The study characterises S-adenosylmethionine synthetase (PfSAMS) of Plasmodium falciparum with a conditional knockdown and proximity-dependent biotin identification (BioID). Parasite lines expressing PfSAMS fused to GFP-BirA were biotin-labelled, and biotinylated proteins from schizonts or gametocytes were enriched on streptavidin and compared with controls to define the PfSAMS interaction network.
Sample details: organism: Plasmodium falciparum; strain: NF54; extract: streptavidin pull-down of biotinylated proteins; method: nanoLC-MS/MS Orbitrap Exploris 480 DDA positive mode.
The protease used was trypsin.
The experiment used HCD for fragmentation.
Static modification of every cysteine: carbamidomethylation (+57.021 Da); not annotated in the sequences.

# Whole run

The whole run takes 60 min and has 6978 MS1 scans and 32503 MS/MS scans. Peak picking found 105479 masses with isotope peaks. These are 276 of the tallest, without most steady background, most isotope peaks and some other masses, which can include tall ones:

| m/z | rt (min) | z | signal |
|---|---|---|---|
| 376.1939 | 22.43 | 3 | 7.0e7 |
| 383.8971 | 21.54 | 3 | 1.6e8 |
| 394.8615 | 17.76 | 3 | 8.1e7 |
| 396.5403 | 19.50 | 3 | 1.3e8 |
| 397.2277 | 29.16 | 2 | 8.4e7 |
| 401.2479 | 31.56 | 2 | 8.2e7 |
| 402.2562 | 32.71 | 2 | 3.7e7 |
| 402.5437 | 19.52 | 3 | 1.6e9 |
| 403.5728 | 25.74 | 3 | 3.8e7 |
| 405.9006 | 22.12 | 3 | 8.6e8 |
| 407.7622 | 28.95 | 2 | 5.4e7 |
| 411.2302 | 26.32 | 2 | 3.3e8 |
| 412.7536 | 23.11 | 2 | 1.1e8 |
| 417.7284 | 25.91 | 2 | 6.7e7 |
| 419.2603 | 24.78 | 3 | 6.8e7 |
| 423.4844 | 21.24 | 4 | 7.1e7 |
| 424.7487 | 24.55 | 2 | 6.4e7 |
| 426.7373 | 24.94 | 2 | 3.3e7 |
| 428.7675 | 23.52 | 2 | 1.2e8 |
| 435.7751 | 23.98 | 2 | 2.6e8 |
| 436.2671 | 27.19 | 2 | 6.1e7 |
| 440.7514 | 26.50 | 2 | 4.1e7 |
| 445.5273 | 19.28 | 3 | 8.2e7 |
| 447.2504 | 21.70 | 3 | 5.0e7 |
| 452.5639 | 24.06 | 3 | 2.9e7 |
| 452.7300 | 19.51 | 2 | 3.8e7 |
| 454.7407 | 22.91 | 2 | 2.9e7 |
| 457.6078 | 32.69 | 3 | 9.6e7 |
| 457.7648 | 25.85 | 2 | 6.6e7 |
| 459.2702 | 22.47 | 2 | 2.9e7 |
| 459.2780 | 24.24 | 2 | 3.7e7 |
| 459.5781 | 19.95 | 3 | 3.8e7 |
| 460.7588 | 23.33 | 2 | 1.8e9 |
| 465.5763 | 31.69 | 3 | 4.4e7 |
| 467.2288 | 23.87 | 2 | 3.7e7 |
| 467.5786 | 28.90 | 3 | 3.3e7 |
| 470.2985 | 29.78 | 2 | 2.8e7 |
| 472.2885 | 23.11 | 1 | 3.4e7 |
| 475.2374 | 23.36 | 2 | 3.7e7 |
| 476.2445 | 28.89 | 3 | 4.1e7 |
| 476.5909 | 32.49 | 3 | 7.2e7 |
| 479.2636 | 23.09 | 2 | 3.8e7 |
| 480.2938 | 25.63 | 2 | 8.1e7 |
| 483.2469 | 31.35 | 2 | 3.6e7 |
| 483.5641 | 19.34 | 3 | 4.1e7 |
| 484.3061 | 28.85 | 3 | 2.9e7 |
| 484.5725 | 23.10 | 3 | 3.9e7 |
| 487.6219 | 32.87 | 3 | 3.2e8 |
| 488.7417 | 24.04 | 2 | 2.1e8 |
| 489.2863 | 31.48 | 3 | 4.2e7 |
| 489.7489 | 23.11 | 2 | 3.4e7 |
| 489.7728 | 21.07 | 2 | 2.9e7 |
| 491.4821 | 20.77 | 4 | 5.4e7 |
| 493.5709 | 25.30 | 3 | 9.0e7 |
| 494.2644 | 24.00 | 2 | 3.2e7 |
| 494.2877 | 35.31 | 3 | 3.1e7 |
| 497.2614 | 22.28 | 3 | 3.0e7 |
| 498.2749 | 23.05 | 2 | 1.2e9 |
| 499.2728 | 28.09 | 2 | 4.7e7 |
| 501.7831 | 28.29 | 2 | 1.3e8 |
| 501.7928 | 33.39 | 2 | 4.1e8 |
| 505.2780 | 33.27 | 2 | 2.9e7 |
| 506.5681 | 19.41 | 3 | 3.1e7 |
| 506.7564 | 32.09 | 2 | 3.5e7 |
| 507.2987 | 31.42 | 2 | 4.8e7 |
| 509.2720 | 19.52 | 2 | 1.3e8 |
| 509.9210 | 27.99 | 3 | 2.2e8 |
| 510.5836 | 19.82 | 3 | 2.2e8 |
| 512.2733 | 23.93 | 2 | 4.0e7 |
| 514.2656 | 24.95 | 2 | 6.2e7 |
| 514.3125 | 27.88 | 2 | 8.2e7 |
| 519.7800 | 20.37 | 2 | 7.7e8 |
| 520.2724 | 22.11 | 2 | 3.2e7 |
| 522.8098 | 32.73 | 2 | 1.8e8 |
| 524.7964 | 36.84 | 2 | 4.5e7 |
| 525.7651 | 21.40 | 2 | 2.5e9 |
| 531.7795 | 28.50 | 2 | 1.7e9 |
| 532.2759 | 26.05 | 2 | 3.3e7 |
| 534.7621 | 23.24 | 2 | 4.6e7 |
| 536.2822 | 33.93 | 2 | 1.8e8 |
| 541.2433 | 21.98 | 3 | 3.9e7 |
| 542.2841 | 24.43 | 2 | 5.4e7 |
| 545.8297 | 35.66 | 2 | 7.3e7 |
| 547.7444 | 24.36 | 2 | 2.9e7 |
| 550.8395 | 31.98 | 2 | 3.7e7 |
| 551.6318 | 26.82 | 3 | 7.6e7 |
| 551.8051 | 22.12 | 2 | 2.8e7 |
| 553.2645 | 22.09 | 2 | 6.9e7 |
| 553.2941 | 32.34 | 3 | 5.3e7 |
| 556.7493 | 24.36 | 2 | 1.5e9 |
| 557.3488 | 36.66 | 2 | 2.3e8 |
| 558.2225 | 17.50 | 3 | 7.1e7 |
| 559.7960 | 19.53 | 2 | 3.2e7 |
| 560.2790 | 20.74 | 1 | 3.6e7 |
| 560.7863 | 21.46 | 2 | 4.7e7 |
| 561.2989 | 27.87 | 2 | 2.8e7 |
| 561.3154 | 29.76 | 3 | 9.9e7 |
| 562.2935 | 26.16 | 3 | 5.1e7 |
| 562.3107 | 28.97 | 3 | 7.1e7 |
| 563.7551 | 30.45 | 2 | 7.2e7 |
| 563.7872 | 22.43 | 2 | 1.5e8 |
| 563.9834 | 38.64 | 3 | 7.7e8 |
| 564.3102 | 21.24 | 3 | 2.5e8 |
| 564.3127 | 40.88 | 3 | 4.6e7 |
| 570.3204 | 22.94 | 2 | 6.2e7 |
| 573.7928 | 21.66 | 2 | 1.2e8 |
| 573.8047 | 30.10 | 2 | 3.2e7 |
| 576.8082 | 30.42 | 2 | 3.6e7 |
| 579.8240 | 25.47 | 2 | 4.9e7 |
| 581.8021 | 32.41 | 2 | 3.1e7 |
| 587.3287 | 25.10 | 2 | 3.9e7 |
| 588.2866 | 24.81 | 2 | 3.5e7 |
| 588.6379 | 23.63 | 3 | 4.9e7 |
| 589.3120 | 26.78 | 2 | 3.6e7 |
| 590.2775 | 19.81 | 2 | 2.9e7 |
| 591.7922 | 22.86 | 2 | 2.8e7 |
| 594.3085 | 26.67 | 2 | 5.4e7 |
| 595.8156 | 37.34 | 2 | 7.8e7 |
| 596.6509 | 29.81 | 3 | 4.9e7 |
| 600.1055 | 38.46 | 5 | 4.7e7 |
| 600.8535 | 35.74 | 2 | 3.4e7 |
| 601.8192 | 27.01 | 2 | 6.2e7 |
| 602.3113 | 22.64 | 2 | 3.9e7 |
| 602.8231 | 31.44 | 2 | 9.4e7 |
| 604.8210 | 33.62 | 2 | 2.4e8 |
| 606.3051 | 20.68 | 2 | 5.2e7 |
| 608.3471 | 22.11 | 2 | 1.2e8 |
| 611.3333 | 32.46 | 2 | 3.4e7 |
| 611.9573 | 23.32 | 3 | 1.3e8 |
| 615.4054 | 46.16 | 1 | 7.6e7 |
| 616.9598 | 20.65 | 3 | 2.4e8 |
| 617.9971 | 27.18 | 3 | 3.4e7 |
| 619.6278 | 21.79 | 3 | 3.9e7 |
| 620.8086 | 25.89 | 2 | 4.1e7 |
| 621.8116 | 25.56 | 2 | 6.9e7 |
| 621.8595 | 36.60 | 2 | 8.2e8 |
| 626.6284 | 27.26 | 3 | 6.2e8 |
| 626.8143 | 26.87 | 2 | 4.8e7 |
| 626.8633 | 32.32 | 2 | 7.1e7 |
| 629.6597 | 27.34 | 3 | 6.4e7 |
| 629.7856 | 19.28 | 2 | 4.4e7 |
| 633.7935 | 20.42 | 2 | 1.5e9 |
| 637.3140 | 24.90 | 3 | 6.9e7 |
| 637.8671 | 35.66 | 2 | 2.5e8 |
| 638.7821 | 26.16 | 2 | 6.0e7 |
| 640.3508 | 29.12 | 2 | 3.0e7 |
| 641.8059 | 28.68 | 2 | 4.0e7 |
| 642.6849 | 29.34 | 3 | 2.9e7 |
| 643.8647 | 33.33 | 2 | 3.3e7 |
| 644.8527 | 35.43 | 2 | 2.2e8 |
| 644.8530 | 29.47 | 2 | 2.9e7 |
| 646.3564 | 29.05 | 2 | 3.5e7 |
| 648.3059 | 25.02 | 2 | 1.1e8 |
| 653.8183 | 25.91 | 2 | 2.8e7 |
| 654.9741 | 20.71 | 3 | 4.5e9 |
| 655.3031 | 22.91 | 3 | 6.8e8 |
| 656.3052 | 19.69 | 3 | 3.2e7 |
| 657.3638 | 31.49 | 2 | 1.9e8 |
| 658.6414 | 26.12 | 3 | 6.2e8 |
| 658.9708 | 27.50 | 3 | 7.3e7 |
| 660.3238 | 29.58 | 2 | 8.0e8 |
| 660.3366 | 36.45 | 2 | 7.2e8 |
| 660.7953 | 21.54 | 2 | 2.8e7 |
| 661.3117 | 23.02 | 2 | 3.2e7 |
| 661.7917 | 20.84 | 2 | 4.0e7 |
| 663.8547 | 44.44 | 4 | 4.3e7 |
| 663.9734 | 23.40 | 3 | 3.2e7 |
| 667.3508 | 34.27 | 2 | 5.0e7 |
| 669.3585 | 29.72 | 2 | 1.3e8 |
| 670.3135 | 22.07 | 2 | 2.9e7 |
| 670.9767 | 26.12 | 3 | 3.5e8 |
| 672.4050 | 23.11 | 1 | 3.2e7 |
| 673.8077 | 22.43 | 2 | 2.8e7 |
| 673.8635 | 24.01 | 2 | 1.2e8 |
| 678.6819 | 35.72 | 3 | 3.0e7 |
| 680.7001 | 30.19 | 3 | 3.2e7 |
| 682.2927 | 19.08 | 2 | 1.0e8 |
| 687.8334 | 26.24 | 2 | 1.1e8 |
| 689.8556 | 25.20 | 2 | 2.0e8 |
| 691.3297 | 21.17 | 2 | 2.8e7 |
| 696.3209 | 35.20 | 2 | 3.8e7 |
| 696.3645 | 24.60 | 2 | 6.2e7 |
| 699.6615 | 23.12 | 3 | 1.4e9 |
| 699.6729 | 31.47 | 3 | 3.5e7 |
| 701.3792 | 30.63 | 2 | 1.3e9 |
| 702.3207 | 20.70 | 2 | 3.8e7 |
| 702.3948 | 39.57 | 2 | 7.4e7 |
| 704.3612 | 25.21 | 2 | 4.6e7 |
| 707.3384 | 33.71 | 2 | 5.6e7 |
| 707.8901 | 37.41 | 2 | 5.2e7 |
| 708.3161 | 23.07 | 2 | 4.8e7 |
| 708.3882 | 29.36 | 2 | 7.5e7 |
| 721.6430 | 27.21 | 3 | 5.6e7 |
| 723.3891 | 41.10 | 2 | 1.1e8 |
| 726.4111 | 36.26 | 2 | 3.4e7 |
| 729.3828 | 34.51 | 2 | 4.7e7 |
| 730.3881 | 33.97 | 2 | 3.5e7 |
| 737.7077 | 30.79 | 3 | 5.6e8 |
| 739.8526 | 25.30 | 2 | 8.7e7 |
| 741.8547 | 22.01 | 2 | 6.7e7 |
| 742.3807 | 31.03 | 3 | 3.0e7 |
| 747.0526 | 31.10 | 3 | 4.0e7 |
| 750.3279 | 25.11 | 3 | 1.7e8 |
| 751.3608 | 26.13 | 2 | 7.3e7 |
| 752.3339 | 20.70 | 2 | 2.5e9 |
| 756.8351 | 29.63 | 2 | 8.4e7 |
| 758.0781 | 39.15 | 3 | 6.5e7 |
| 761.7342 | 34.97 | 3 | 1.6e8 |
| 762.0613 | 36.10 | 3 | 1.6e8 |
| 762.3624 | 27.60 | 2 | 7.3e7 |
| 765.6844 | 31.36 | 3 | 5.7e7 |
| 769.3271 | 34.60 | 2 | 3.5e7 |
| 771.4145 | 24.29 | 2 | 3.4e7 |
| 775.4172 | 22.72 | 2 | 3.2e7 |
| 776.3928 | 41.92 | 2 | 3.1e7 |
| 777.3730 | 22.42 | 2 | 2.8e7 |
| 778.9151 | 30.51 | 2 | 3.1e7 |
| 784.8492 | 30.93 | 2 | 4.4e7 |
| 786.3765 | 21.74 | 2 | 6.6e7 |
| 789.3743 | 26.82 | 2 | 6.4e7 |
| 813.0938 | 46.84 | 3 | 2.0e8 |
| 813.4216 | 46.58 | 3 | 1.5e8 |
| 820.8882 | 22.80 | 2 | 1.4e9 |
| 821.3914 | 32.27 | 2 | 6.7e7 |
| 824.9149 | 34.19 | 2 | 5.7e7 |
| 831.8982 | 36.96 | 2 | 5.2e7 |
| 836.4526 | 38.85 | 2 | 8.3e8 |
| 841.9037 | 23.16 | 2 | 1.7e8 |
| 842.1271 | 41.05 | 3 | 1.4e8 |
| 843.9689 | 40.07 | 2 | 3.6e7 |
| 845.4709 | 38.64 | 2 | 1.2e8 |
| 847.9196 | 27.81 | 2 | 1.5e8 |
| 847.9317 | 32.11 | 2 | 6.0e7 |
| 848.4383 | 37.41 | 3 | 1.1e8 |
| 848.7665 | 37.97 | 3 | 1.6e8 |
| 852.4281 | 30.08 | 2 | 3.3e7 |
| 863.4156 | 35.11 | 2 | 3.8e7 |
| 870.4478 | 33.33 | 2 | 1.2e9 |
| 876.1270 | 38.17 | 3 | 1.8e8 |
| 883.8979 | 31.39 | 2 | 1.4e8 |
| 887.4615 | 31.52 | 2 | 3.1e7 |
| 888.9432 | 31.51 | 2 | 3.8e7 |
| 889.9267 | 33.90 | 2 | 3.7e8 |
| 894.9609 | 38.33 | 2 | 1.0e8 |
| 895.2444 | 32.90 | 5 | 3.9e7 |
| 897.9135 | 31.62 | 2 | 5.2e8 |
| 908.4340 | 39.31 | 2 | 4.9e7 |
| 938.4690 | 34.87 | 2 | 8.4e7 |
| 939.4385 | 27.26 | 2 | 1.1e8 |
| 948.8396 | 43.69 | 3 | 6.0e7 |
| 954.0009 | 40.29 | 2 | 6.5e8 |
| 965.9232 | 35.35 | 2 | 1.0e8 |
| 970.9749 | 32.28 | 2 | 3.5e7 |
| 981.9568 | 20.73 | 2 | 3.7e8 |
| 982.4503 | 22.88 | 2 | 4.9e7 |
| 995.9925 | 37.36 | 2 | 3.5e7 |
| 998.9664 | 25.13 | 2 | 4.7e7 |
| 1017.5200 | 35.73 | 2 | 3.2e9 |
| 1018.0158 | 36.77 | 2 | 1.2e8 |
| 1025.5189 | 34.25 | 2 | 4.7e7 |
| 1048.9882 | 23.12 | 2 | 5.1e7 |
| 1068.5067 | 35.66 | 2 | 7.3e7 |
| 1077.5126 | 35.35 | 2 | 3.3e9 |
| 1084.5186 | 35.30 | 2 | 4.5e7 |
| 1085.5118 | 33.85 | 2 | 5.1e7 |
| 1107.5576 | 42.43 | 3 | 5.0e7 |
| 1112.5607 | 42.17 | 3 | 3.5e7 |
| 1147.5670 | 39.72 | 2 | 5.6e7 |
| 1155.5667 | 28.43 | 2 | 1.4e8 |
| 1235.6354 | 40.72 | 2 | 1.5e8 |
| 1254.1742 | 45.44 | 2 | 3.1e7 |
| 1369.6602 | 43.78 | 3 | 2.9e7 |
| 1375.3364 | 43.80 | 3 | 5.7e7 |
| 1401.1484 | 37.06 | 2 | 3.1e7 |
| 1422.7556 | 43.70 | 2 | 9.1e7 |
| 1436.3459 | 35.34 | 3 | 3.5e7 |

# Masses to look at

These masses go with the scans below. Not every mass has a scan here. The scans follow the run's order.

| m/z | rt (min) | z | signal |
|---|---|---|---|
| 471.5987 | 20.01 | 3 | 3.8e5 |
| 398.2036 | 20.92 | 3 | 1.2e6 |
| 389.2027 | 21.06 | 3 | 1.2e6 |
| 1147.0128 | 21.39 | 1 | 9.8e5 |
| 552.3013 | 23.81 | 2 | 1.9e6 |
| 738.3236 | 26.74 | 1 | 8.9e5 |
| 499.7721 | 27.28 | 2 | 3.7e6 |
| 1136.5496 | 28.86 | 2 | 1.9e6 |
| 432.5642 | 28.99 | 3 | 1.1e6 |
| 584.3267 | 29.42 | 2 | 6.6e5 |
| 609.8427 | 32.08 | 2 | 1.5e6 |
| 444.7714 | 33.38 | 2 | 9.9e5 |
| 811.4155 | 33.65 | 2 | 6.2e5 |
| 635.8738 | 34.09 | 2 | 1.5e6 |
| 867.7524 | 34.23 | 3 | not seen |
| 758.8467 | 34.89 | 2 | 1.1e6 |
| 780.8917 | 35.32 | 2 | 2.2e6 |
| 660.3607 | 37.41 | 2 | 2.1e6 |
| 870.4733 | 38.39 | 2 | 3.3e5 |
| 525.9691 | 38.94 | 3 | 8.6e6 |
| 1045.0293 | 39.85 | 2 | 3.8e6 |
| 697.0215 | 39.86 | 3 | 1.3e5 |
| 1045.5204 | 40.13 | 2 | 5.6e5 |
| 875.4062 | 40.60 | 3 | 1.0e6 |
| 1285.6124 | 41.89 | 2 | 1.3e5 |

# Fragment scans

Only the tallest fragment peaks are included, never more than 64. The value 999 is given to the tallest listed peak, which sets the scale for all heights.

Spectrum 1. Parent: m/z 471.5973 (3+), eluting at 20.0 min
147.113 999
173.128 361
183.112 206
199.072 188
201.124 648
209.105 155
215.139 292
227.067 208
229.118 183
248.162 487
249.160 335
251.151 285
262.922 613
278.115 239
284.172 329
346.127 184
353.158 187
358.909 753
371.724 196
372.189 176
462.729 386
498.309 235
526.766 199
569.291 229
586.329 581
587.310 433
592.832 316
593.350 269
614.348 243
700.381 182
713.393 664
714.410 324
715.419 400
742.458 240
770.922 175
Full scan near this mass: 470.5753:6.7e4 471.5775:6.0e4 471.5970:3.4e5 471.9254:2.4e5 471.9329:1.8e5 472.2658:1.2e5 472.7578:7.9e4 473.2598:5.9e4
Peaks accounted for: 147.113 = y1; 248.162 = y2; 498.309 = y4; 713.393 = y6; 587.310 = b5; 700.381 = b6; 526.766 = b9²⁺; 569.291 = b5-H2O; 346.127 = EDT internal; 353.158 = SQH internal
Matches:
1) KLEDTLSQHITK (confidence 0.99)

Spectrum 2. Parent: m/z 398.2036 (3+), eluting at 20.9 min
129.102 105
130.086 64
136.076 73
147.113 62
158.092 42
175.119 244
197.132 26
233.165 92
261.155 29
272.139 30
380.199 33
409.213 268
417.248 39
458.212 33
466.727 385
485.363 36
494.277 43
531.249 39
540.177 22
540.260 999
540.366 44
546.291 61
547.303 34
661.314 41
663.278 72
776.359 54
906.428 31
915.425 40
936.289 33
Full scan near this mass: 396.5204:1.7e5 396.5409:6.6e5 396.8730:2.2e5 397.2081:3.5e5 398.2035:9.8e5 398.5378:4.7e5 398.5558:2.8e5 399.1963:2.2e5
Peaks accounted for: 175.119 = y1; 417.248 = y3; 546.291 = y4; 661.314 = y5; 409.213 = y6²⁺; 466.727 = y7²⁺; 540.260 = y8²⁺; 776.359 = b6; 158.092 = y1-NH3; 915.425 = y7-NH3; 458.212 = y7-NH3²⁺; 531.249 = y8-H2O²⁺; 233.165 = a2
Matches:
1) LFDRDEIER (confidence 0.99)

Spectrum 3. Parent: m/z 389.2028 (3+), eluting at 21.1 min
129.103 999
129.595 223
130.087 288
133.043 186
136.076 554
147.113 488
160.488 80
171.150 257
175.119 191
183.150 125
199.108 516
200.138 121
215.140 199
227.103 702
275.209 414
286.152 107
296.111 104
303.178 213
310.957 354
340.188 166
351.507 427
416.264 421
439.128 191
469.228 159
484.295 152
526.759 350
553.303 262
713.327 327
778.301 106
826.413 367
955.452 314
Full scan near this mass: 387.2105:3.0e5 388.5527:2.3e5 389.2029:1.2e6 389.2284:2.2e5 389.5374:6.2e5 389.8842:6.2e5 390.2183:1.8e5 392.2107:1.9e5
Peaks accounted for: 147.113 = y1; 275.209 = y2; 553.303 = y4; 713.327 = y5; 826.413 = y6; 955.452 = y7; 526.759 = y8²⁺; 351.507 = y8³⁺; 340.188 = b3; 129.103 = y1-H2O; 130.087 = y1-NH3; 129.595 = y2-NH3²⁺; 469.228 = y7-H2O²⁺; 183.150 = a2; 199.108 = PE-CO internal; 227.103 = PE internal; 439.128 = CYD internal; 133.043 = immonium C(cam); 136.076 = immonium Y
Matches:
1) LPEICYDKK (confidence 0.99)

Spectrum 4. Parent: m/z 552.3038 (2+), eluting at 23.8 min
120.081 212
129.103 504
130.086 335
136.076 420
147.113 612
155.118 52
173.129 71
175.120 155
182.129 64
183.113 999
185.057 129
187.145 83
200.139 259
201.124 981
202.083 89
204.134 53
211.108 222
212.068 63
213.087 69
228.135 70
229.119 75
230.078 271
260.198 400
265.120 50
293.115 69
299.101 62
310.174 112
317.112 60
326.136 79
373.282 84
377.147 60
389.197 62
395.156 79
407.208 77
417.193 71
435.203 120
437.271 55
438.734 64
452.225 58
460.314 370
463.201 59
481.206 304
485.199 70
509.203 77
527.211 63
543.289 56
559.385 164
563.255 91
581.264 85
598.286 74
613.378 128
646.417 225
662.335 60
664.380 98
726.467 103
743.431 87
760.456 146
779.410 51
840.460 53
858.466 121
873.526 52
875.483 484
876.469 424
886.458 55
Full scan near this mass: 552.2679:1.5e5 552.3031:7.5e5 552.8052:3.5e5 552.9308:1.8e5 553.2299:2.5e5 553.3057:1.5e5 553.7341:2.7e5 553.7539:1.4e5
Peaks accounted for: 147.113 = y1; 260.198 = y2; 373.282 = y3; 460.314 = y4; 559.385 = y5; 646.417 = y6; 760.456 = y7; 875.483 = y8; 229.119 = b2; 129.103 = y1-H2O; 130.086 = y1-NH3; 743.431 = y7-NH3; 858.466 = y8-NH3; 211.108 = b2-H2O; 326.136 = b3-H2O; 527.211 = b5-H2O; 201.124 = a2; 202.083 = NS internal; 230.078 = DN internal; 299.101 = DNS-H2O internal; 317.112 = DNS internal
Matches:
1) EVDNSVSIIK (confidence 0.99)

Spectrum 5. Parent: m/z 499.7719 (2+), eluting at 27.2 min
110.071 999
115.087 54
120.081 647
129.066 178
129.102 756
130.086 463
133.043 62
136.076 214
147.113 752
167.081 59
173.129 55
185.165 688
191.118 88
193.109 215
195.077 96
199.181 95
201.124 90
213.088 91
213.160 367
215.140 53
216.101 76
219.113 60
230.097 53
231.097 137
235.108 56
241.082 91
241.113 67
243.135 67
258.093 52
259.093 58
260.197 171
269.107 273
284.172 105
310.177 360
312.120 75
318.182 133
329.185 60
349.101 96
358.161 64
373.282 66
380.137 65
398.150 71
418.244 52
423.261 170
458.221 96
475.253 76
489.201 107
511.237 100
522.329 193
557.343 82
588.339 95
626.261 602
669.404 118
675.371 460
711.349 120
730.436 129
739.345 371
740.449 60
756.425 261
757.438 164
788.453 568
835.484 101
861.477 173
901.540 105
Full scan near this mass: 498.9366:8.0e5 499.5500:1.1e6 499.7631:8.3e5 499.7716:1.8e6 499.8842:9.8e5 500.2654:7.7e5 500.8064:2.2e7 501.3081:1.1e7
Peaks accounted for: 147.113 = y1; 260.197 = y2; 373.282 = y3; 730.436 = y6; 861.477 = y7; 269.107 = b2; 398.150 = b3; 511.237 = b4; 626.261 = b5; 739.345 = b6; 129.102 = y1-H2O; 130.086 = y1-NH3; 380.137 = b3-H2O; 241.113 = a2; 711.349 = a6; 358.161 = ELD internal; 489.201 = MELD internal; 110.071 = immonium H
Matches:
1) HMELDIIK (confidence 0.98)

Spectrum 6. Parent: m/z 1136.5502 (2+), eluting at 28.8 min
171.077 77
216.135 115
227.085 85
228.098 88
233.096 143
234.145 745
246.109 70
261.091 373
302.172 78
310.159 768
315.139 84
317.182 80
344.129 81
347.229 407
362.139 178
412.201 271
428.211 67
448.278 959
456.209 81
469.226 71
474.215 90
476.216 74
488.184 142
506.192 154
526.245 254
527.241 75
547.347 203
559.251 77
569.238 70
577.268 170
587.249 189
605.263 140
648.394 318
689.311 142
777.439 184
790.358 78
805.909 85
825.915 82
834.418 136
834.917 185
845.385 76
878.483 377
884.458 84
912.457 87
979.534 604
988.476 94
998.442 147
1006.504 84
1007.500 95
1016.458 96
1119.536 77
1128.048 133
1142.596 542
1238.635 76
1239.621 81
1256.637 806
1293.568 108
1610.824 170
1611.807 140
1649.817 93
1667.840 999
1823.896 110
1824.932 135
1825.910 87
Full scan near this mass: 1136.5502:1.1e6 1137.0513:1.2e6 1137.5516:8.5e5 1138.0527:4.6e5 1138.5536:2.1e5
Peaks accounted for: 234.145 = y2; 347.229 = y3; 448.278 = y4; 547.347 = y5; 648.394 = y6; 777.439 = y7; 878.483 = y8; 979.534 = y9; 1142.596 = y10; 1256.637 = y11; 1610.824 = y12; 805.909 = y12²⁺; 1667.840 = y13; 834.418 = y13²⁺; 912.457 = y15²⁺; 1006.504 = y17²⁺; 261.091 = b2; 362.139 = b3; 506.192 = b5; 605.263 = b6; 1016.458 = b8; 1293.568 = b10; 216.135 = y2-H2O; 1238.635 = y11-H2O; 1239.621 = y11-NH3; 1649.817 = y13-H2O; 825.915 = y13-NH3²⁺; 344.129 = b3-H2O; 488.184 = b5-H2O; 587.249 = b6-H2O; 998.442 = b8-H2O; 233.096 = a2; 577.268 = a6; 228.098 = TSG-H2O internal; 246.109 = TSG internal; 302.172 = TVT internal; 412.201 = GK[+226.0776] internal; 469.226 = K[+226.0776]N internal; 526.245 = GK[+226.0776]N internal; 689.311 = GK[+226.0776]NY internal; 834.917 = y13²⁺ isotope
Matches:
1) METSGVGK[+226.0776]NYTTETVTLSK (confidence 0.90)

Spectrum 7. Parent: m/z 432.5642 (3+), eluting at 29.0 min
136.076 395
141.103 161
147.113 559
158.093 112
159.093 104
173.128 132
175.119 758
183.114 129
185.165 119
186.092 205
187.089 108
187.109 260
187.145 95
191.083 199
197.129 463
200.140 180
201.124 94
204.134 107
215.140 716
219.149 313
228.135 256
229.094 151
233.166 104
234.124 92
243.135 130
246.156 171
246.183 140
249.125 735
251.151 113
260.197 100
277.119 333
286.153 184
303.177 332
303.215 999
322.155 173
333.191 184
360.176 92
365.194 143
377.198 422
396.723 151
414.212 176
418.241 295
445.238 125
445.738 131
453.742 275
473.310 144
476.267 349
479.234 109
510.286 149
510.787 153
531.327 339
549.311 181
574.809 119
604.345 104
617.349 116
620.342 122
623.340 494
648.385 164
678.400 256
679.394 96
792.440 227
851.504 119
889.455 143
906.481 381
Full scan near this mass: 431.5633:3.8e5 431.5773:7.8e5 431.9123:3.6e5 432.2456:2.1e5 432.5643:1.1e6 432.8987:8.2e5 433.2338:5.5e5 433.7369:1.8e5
Peaks accounted for: 175.119 = y1; 303.215 = y2; 418.241 = y3; 531.327 = y4; 678.400 = y5; 792.440 = y6; 396.723 = y6²⁺; 906.481 = y7; 453.742 = y7²⁺; 510.286 = y8²⁺; 574.809 = y9²⁺; 277.119 = b2; 158.093 = y1-NH3; 889.455 = y7-NH3; 249.125 = a2; 510.787 = y8²⁺ isotope
Matches:
1) FEINNFIDKR (confidence 0.99)

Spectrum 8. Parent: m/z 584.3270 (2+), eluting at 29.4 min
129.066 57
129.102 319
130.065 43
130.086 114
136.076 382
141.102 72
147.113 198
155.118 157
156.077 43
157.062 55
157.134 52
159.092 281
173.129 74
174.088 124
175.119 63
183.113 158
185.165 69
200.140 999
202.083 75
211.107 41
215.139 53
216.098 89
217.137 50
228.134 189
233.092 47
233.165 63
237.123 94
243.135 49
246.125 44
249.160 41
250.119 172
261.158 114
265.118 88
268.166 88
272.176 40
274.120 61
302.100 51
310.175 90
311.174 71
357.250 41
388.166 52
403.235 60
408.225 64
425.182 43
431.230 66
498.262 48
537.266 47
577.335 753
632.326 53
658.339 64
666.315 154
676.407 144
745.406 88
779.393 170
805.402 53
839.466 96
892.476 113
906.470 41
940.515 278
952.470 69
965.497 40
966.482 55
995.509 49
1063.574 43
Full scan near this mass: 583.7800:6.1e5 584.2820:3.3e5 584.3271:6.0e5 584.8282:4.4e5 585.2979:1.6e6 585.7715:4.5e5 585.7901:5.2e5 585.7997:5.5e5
Peaks accounted for: 147.113 = y1; 310.175 = y2; 577.335 = y5; 676.407 = y6; 839.466 = y7; 940.515 = y8; 228.134 = b2; 129.102 = y1-H2O; 130.086 = y1-NH3; 211.107 = b2-NH3; 311.174 = b3-H2O; 200.140 = a2; 215.139 = IT internal; 237.123 = TY-CO internal; 265.118 = TY internal; 268.166 = PGL internal; 431.230 = PGLY internal; 136.076 = immonium Y
Matches:
1) NITYVPGLYK (confidence 0.99)
Apparently also in the isolation window: NYFIEQLDK (2+), giving 425.182 = b3; 632.326 = y5; 745.406 = y6; 892.476 = y7

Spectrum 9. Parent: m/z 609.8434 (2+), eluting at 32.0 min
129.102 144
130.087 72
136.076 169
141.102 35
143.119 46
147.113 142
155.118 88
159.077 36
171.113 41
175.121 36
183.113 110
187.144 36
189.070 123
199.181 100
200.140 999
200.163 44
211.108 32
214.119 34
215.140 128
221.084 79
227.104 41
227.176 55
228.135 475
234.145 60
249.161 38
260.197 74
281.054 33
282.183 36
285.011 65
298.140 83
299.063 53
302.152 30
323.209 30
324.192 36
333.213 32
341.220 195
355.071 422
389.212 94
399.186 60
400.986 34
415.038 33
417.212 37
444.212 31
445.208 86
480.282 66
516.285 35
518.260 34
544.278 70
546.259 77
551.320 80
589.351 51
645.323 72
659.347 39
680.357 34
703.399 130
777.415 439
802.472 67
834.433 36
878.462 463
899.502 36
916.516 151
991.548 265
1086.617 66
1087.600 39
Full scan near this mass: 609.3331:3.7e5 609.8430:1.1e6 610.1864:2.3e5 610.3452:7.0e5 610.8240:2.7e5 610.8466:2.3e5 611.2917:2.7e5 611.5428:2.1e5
Peaks accounted for: 147.113 = y1; 234.145 = y2; 333.213 = y3; 480.282 = y4; 551.320 = y5; 680.357 = y6; 777.415 = y7; 389.212 = y7²⁺; 878.462 = y8; 991.548 = y9; 228.135 = b2; 341.220 = b3; 129.102 = y1-H2O; 130.087 = y1-NH3; 1086.617 = y10-H2O; 1087.600 = y10-NH3; 211.108 = b2-NH3; 323.209 = b3-H2O; 324.192 = b3-NH3; 200.140 = a2; 187.144 = IT-CO internal; 199.181 = LI-CO internal; 215.140 = IT internal; 227.104 = PE internal; 227.176 = LI internal; 298.140 = PEA internal; 399.186 = TPEA internal; 445.208 = PEAF internal; 544.278 = PEAFV internal
Matches:
1) NLITPEAFVSK (confidence 0.99)
Apparently also in the isolation window: MGINVNTLDLK (2+), giving 189.070 = b2; 260.197 = y2; 302.152 = b3; 703.399 = y6; 802.472 = y7; 916.516 = y8

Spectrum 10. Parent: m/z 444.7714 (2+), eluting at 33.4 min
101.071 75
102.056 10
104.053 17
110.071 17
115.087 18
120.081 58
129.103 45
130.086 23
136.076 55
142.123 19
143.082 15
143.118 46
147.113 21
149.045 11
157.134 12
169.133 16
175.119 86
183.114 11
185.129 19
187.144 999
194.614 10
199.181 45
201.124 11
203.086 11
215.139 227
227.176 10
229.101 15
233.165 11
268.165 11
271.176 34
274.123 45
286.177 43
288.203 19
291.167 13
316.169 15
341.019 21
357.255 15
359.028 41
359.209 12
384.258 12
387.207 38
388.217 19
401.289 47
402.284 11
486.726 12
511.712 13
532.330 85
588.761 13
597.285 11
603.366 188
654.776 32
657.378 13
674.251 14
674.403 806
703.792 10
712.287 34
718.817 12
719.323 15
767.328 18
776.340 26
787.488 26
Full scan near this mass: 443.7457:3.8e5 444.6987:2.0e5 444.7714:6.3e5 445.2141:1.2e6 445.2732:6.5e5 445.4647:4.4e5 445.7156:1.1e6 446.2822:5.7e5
Peaks accounted for: 175.119 = y1; 288.203 = y2; 401.289 = y3; 532.330 = y4; 603.366 = y5; 674.403 = y6; 787.488 = y7; 215.139 = b2; 286.177 = b3; 271.176 = y2-NH3; 384.258 = y3-NH3; 657.378 = y6-NH3; 268.165 = b3-H2O; 187.144 = a2; 115.087 = AA-CO internal; 143.082 = AA internal; 157.134 = LA-CO internal; 185.129 = LA internal; 199.181 = LI-CO internal; 203.086 = AM internal; 227.176 = LI internal; 274.123 = AAM internal; 316.169 = AML internal; 387.207 = LAAM internal; 104.053 = immonium M
Matches:
1) TLAAMLIR (confidence 0.99)

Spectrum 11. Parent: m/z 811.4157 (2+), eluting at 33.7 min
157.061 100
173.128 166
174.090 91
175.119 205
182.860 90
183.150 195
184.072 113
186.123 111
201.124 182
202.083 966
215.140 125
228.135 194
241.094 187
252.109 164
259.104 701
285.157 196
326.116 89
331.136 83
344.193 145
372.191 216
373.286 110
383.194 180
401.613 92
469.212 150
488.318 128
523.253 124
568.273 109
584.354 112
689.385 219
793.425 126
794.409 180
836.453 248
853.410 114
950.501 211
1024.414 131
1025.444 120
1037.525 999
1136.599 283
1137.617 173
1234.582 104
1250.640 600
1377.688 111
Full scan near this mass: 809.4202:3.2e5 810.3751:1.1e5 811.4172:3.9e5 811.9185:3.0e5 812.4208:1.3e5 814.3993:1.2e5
Peaks accounted for: 373.286 = y3; 488.318 = y4; 689.385 = y6; 836.453 = y7; 950.501 = y8; 1037.525 = y9; 1136.599 = y10; 1250.640 = y11; 202.083 = b2; 259.104 = b3; 372.191 = b4; 184.072 = b2-H2O; 241.094 = b3-H2O; 469.212 = b5-NH3; 568.273 = b6-NH3; 174.090 = a2; 344.193 = a4; 228.135 = IN internal; 285.157 = GIN internal
Matches:
1) NSGINVSNFSNDLLK (confidence 0.99)

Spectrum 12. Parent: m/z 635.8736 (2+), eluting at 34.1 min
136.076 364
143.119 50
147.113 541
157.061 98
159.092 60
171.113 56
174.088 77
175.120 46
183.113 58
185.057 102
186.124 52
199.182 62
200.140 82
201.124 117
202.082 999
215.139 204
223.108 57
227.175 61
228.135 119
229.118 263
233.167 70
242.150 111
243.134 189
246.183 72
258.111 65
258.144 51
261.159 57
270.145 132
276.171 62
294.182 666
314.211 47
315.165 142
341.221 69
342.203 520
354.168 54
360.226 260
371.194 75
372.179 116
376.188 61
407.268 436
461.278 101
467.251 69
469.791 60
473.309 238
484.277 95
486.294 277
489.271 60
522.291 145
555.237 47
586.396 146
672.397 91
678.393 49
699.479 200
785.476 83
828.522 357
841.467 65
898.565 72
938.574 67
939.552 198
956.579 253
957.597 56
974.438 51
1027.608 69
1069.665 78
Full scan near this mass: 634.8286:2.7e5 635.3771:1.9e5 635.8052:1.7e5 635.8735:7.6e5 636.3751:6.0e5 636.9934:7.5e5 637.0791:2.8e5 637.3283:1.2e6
Peaks accounted for: 147.113 = y1; 246.183 = y2; 360.226 = y3; 473.309 = y4; 586.396 = y5; 699.479 = y6; 828.522 = y7; 956.579 = y8; 1069.665 = y9; 202.082 = b2; 315.165 = b3; 938.574 = y8-H2O; 939.552 = y8-NH3; 469.791 = y8-H2O²⁺; 185.057 = b2-NH3; 555.237 = b5-NH3; 174.088 = a2; 341.221 = LIN internal; 371.194 = IQE internal; 484.277 = IQEL internal
Matches:
1) SNIQELLINVK (confidence 0.99)

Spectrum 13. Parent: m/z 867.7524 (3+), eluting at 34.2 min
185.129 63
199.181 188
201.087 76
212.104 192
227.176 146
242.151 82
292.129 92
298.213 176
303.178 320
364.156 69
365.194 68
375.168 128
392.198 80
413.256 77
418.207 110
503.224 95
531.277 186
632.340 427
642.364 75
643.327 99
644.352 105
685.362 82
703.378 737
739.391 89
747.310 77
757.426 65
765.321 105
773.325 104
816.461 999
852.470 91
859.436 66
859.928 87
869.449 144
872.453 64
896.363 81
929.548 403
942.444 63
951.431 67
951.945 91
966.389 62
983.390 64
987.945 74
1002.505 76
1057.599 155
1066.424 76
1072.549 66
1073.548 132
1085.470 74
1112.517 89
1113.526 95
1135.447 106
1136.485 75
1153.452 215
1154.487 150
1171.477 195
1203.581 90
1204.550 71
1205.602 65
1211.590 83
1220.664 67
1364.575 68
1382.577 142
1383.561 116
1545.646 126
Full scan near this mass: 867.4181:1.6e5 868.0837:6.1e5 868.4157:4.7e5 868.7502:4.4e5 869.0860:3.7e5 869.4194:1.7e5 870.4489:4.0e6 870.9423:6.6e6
Peaks accounted for: 303.178 = y2; 644.352 = y5; 757.426 = y6; 872.453 = y7; 1072.549 = y9; 1203.581 = y10; 365.194 = b3; 1112.517 = b11; 1211.590 = b12; 1204.550 = b22-H2O²⁺; 1073.548 = y9 isotope; 1113.526 = b11 isotope
Matches:
1) VHQVGQGAYGDVWMAEDIINNQR picked at isotope +1 (confidence 0.90)

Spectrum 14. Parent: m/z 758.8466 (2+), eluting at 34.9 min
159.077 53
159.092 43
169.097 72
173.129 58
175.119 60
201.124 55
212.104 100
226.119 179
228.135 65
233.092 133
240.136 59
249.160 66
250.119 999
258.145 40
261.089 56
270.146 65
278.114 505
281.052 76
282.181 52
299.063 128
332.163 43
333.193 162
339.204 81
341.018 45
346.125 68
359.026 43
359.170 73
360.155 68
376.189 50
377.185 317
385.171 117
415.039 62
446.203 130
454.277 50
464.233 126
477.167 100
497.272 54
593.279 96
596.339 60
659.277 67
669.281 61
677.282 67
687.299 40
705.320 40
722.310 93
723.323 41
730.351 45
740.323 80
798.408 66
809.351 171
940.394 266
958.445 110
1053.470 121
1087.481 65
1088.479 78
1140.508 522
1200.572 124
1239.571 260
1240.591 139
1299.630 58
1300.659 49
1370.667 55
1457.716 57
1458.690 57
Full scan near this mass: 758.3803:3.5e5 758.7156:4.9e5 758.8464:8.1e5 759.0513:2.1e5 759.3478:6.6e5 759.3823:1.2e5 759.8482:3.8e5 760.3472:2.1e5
Peaks accounted for: 333.193 = y2; 464.233 = y3; 593.279 = y4; 722.310 = y5; 809.351 = y6; 940.394 = y7; 1140.508 = y9; 1239.571 = y10; 278.114 = b2; 377.185 = b3; 1053.470 = b9; 261.089 = b2-NH3; 359.170 = b3-H2O; 360.155 = b3-NH3; 446.203 = b4-H2O; 250.119 = a2; 173.129 = SI-CO internal; 201.124 = SI internal; 332.163 = SIM internal; 346.125 = SEE internal; 477.167 = MSEE internal; 159.092 = immonium W
Matches:
1) NYVSIMSEEMWK (confidence 0.99)

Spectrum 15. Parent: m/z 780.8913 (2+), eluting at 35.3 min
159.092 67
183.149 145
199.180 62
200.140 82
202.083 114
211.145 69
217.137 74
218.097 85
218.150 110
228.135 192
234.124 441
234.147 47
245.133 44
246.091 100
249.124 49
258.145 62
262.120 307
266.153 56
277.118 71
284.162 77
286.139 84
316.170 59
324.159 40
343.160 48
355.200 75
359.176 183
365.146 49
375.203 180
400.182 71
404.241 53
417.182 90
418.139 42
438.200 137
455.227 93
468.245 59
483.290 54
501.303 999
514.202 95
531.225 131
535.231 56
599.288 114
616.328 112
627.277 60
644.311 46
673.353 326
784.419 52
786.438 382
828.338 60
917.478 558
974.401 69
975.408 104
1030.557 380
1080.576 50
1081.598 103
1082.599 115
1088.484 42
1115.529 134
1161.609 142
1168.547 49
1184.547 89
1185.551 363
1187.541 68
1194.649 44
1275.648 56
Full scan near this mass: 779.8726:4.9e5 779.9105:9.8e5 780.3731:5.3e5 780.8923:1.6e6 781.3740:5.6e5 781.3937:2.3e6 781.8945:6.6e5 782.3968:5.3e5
Peaks accounted for: 218.150 = y2; 501.303 = y5; 616.328 = y6; 673.353 = y7; 786.438 = y8; 917.478 = y9; 1030.557 = y10; 1161.609 = y11; 1275.648 = y12; 286.139 = b3; 400.182 = b4; 531.225 = b5; 644.311 = b6; 200.140 = y2-H2O; 483.290 = y5-H2O; 514.202 = b5-NH3; 627.277 = b6-NH3; 258.145 = a3; 217.137 = ML-CO internal; 218.097 = NM-CO internal; 228.135 = IN internal; 245.133 = ML internal; 246.091 = NM internal; 266.153 = PSV-H2O internal; 284.162 = PSV internal; 343.160 = DIN internal; 355.200 = PSVA internal; 359.176 = INM internal; 417.182 = MLGD internal
Matches:
1) GDINMLMLGDPSVAK (confidence 0.99)

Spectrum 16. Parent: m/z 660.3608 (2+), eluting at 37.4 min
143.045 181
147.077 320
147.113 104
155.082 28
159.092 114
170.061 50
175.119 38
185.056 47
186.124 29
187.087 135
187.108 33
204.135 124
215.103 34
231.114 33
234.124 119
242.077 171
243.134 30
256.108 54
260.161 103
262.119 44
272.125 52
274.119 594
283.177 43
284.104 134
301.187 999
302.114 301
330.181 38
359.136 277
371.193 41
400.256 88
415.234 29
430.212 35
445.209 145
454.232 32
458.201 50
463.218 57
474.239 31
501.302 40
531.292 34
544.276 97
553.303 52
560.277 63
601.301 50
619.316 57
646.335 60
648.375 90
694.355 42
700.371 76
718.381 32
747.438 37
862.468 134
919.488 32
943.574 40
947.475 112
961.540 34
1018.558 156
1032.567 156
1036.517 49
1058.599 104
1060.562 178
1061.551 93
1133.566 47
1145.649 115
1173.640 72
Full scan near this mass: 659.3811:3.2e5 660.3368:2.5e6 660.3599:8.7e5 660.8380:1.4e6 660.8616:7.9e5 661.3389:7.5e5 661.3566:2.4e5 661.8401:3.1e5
Peaks accounted for: 147.077 = y1; 260.161 = y2; 943.574 = y8; 1058.599 = y9; 262.119 = b2; 646.335 = b5; 947.475 = b8; 474.239 = b8²⁺; 1060.562 = b9; 1173.640 = b10; 243.134 = y2-NH3; 359.136 = b3-H2O; 234.124 = a2; 1032.567 = a9; 1145.649 = a10; 415.234 = PGFI internal
Matches:
1) NFDLRPGFIIQ (confidence 0.99)

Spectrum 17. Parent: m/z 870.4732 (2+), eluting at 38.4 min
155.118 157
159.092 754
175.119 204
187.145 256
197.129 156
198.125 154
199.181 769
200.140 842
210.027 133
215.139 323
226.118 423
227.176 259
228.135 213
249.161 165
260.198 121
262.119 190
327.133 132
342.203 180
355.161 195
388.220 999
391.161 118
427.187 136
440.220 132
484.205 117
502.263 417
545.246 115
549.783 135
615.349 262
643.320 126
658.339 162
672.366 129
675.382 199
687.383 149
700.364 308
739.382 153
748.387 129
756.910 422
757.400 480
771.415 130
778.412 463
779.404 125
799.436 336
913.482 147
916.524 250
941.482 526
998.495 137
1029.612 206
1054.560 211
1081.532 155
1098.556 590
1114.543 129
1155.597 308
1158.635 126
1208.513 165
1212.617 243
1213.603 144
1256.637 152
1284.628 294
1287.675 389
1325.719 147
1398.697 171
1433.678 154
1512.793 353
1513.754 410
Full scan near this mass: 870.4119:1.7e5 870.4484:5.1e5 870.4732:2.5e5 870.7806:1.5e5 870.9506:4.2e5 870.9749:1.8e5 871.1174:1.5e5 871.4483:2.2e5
Peaks accounted for: 260.198 = y2; 675.382 = y5; 916.524 = y7; 1029.612 = y8; 1158.635 = y9; 1287.675 = y10; 1512.793 = y12; 756.910 = y12²⁺; 228.135 = b2; 748.387 = y12-NH3²⁺; 200.140 = a2; 355.161 = PQE internal; 484.205 = PQEE internal; 159.092 = immonium W
Matches:
1) NIPQEELQITQWIK (confidence 0.99)
Apparently also in the isolation window: LLDNETLYYLNPSGK (2+), giving 227.176 = b2; 342.203 = b3; 388.220 = y4; 502.263 = y5; 615.349 = y6; 778.412 = y7; 1054.560 = y9; 1155.597 = y10; 1398.697 = y12

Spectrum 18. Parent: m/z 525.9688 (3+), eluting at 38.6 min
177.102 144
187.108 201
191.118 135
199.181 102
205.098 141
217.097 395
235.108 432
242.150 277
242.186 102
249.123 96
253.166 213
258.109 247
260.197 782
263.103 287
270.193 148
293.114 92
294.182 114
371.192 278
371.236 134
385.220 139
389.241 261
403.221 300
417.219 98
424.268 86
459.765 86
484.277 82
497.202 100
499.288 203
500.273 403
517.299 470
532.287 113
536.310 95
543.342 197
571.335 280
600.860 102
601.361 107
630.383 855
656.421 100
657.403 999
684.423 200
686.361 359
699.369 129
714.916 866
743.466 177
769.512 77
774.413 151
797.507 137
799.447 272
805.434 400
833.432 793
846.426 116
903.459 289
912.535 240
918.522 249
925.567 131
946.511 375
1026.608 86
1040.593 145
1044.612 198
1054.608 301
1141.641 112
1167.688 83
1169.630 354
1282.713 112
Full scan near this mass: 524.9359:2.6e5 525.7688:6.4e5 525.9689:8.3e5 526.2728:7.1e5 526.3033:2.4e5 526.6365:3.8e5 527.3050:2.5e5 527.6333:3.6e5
Peaks accounted for: 260.197 = y2; 389.241 = y3; 517.299 = y4; 630.383 = y5; 743.466 = y6; 1044.612 = y9; 600.860 = y10²⁺; 657.403 = y11²⁺; 714.916 = y12²⁺; 263.103 = b2; 532.287 = b4; 686.361 = b6; 833.432 = b7; 417.219 = b7²⁺; 946.511 = b8; 242.186 = y2-H2O; 499.288 = y4-H2O; 500.273 = y4-NH3; 1026.608 = y9-H2O; 235.108 = a2; 805.434 = a7; 918.522 = a8; 177.102 = GF-CO internal; 205.098 = GF internal; 242.150 = IQ internal; 258.109 = QE internal; 270.193 = LR internal; 371.192 = IQE internal; 385.220 = DLR internal; 424.268 = LRPG internal; 484.277 = IIQE internal; 601.361 = y10²⁺ isotope
Matches:
1) FDLRPGFIIQELK (confidence 0.99)

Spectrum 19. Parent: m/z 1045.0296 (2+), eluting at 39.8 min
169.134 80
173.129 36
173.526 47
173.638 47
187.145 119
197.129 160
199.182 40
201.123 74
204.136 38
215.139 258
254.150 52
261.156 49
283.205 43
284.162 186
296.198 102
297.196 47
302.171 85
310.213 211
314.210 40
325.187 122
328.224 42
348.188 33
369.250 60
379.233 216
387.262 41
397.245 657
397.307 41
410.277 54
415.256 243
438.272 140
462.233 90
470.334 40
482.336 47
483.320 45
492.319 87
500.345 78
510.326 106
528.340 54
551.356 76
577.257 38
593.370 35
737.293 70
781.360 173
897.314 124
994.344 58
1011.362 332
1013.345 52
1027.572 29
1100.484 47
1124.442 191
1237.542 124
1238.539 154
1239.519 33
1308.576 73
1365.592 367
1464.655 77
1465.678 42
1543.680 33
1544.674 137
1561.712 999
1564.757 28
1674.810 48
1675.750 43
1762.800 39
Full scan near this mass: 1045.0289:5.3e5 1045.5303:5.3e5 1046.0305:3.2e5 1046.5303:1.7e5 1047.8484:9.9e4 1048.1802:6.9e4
Peaks accounted for: 204.136 = y2; 261.156 = y3; 348.188 = y4; 462.233 = y5; 577.257 = y6; 737.293 = y7; 897.314 = y8; 1011.362 = y9; 1124.442 = y10; 1237.542 = y11; 1308.576 = y12; 1365.592 = y13; 1464.655 = y14; 1561.712 = y15; 781.360 = y15²⁺; 1674.810 = y16; 215.139 = b2; 328.224 = b3; 415.256 = b4; 528.340 = b5; 994.344 = y9-NH3; 1544.674 = y15-NH3; 197.129 = b2-H2O; 310.213 = b3-H2O; 397.245 = b4-H2O; 510.326 = b5-H2O; 187.145 = a2; 387.262 = a4; 500.345 = a5; 173.129 = LS-CO internal; 201.123 = LS internal; 254.150 = PVG internal; 284.162 = TLS-H2O internal; 296.198 = LSL-H2O internal; 302.171 = TLS internal; 314.210 = LSL internal; 325.187 = PVGA internal; 438.272 = PVGAL internal; 551.356 = PVGALI internal; 1238.539 = y11 isotope
Matches:
1) ITLSLPVGALINCCDNSGGK (confidence 0.99)

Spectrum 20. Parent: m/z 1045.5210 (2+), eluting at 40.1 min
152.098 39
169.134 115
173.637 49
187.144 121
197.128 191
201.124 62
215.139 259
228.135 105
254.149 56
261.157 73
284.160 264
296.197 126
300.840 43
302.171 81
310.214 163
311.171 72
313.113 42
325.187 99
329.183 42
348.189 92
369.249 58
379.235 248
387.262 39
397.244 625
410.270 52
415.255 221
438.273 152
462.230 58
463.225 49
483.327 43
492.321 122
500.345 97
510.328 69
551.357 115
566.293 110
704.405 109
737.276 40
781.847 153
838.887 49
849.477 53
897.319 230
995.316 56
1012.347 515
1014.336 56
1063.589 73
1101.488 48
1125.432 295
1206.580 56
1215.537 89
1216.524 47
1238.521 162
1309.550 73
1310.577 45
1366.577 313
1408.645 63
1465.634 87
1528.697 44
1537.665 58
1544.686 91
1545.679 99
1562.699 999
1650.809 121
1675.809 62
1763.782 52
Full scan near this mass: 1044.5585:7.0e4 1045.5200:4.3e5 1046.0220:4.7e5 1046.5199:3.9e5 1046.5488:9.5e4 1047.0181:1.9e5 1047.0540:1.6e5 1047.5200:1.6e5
Compared with scan 19, this peptide measures about 0.98 Da heavier. The peaks in common include scan 19's b2, b4, y3, y4, y5 and y8. Moved by the same mass: that scan's y9 to 1012.347, y10 to 1125.432, y11 to 1238.521, y12 to 1309.550, y13 to 1366.577.
Peaks accounted for: 261.157 = y3; 348.189 = y4; 462.230 = y5; 897.319 = y8; 1012.347 = y9; 1125.432 = y10; 1238.521 = y11; 1309.550 = y12; 1366.577 = y13; 1465.634 = y14; 1562.699 = y15; 781.847 = y15²⁺; 215.139 = b2; 415.255 = b4; 995.316 = y9-NH3; 1544.686 = y15-H2O; 1545.679 = y15-NH3; 197.128 = b2-H2O; 310.214 = b3-H2O; 397.244 = b4-H2O; 510.328 = b5-H2O; 187.144 = a2; 387.262 = a4; 201.124 = LS internal; 228.135 = VGA internal; 254.149 = PVG internal; 284.160 = TLS-H2O internal; 302.171 = TLS internal; 325.187 = PVGA internal; 438.273 = PVGAL internal; 551.357 = PVGALI internal
Matches:
1) ITLSLPVGALIN[+0.9840]CCDNSGGK (confidence 0.99)

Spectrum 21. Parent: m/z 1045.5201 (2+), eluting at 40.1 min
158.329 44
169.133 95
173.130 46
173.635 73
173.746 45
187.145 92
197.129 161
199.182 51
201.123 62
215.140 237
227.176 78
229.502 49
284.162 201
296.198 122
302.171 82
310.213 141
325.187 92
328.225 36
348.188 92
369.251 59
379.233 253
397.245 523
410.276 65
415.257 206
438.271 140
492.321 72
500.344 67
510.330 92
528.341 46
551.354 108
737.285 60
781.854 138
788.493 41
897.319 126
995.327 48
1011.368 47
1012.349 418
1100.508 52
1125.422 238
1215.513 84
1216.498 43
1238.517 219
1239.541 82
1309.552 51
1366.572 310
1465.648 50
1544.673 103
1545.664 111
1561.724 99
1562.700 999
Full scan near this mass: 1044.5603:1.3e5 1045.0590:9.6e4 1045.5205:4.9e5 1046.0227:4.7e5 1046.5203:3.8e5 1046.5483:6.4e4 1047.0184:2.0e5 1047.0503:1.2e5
The same precursor as scan 20 and at about the same time. Recurring here: scan 20's y9, y10, y11, y12, y13, y14, y15 and y15²⁺.
Peaks accounted for: 348.188 = y4; 737.285 = y7; 897.319 = y8; 1012.349 = y9; 1125.422 = y10; 1238.517 = y11; 1309.552 = y12; 1366.572 = y13; 1465.648 = y14; 1562.700 = y15; 781.854 = y15²⁺; 215.140 = b2; 328.225 = b3; 415.257 = b4; 528.341 = b5; 995.327 = y9-NH3; 1544.673 = y15-H2O; 1545.664 = y15-NH3; 197.129 = b2-H2O; 310.213 = b3-H2O; 397.245 = b4-H2O; 510.330 = b5-H2O; 187.145 = a2; 500.344 = a5; 173.130 = LS-CO internal; 199.182 = LI-CO internal; 201.123 = LS internal; 227.176 = LI internal; 284.162 = TLS-H2O internal; 302.171 = TLS internal; 325.187 = PVGA internal; 438.271 = PVGAL internal; 551.354 = PVGALI internal
Matches:
1) ITLSLPVGALIN[+0.9840]CCDNSGGK (confidence 0.98)

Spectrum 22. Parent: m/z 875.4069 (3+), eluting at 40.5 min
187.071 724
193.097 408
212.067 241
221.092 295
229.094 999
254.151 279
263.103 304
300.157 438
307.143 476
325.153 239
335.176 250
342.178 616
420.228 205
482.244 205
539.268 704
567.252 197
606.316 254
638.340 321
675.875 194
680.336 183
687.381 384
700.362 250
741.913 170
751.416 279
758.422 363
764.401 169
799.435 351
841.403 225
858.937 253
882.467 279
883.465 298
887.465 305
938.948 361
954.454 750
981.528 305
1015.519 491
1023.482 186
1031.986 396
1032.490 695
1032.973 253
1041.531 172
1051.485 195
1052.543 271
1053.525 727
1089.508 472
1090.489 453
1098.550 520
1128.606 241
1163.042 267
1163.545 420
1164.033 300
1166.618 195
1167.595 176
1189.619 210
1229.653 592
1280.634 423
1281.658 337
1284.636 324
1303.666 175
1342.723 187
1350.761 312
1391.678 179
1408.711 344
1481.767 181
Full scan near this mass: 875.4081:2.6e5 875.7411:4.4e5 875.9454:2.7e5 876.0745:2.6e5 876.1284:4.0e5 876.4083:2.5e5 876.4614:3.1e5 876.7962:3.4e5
Peaks accounted for: 335.176 = y3; 482.244 = y4; 539.268 = y5; 638.340 = y6; 751.416 = y7; 882.467 = y8; 981.528 = y9; 1052.543 = y10; 1189.619 = y11; 1303.666 = y12; 858.937 = y16²⁺; 938.948 = y17²⁺; 1031.986 = y19²⁺; 1089.508 = y20²⁺; 1163.042 = y21²⁺; 187.071 = b2; 300.157 = b3; 700.362 = y13-NH3²⁺; 764.401 = y14-NH3²⁺; 1023.482 = y19-NH3²⁺; 883.465 = y8 isotope; 1032.490 = y19²⁺ isotope; 1163.545 = y21²⁺ isotope
Matches:
1) EGIFDGECGDQLNHAVMLVGFGMK (confidence 0.99)
Apparently also in the isolation window: RVEESVVNQGWITLQEAGINLDR (3+), giving 687.381 = y6; 758.422 = y7; 799.435 = b7; 887.465 = y8; 1015.519 = y9; 1041.531 = b9; 1098.550 = b10; 1128.606 = y10; 1229.653 = y11; 1284.636 = b11

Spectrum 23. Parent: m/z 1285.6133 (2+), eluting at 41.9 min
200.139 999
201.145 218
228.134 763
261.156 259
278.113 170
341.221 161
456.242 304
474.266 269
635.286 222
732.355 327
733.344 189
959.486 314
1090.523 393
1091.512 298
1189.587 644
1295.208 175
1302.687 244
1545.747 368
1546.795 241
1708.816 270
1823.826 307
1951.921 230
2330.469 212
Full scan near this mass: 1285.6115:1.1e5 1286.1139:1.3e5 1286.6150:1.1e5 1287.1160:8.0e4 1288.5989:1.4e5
Peaks accounted for: 261.156 = y2; 474.266 = y4; 732.355 = y6; 959.486 = y8; 1090.523 = y9; 1189.587 = y10; 1302.687 = y11; 1545.747 = y13; 1708.816 = y14; 1951.921 = y16; 228.134 = b2; 341.221 = b3; 456.242 = b4; 200.139 = a2; 278.113 = NY internal
Matches:
1) NIIDYENYDQIVMNIEENVNK (confidence 0.99)

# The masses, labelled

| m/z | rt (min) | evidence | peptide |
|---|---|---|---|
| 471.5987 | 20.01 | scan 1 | KLEDTLSQHITK |
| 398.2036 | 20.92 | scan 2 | LFDRDEIER |
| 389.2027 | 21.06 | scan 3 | LPEICYDKK |
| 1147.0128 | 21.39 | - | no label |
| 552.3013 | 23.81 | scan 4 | EVDNSVSIIK |
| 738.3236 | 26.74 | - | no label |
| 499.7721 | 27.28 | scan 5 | HMELDIIK |
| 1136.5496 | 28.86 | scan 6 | METSGVGK[+226.0776]NYTTETVTLSK |
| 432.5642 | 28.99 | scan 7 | FEINNFIDKR |
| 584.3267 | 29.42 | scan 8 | NITYVPGLYK |
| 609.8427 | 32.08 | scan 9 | NLITPEAFVSK |
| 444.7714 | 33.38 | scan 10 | TLAAMLIR |
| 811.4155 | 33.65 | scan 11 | NSGINVSNFSNDLLK |
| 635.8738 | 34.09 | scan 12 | SNIQELLINVK |
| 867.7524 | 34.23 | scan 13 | VHQVGQGAYGDVWMAEDIINNQR picked at isotope +1 |
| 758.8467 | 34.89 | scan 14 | NYVSIMSEEMWK |
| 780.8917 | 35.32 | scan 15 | GDINMLMLGDPSVAK |
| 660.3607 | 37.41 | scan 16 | NFDLRPGFIIQ |
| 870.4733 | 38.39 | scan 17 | NIPQEELQITQWIK |
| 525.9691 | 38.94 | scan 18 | FDLRPGFIIQELK |
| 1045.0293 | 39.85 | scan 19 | ITLSLPVGALINCCDNSGGK |
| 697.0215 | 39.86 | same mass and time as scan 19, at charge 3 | ITLSLPVGALINCCDNSGGK |
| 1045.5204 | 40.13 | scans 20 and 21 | ITLSLPVGALIN[+0.9840]CCDNSGGK |
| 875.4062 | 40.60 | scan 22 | EGIFDGECGDQLNHAVMLVGFGMK |
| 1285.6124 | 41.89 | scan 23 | NIIDYENYDQIVMNIEENVNK |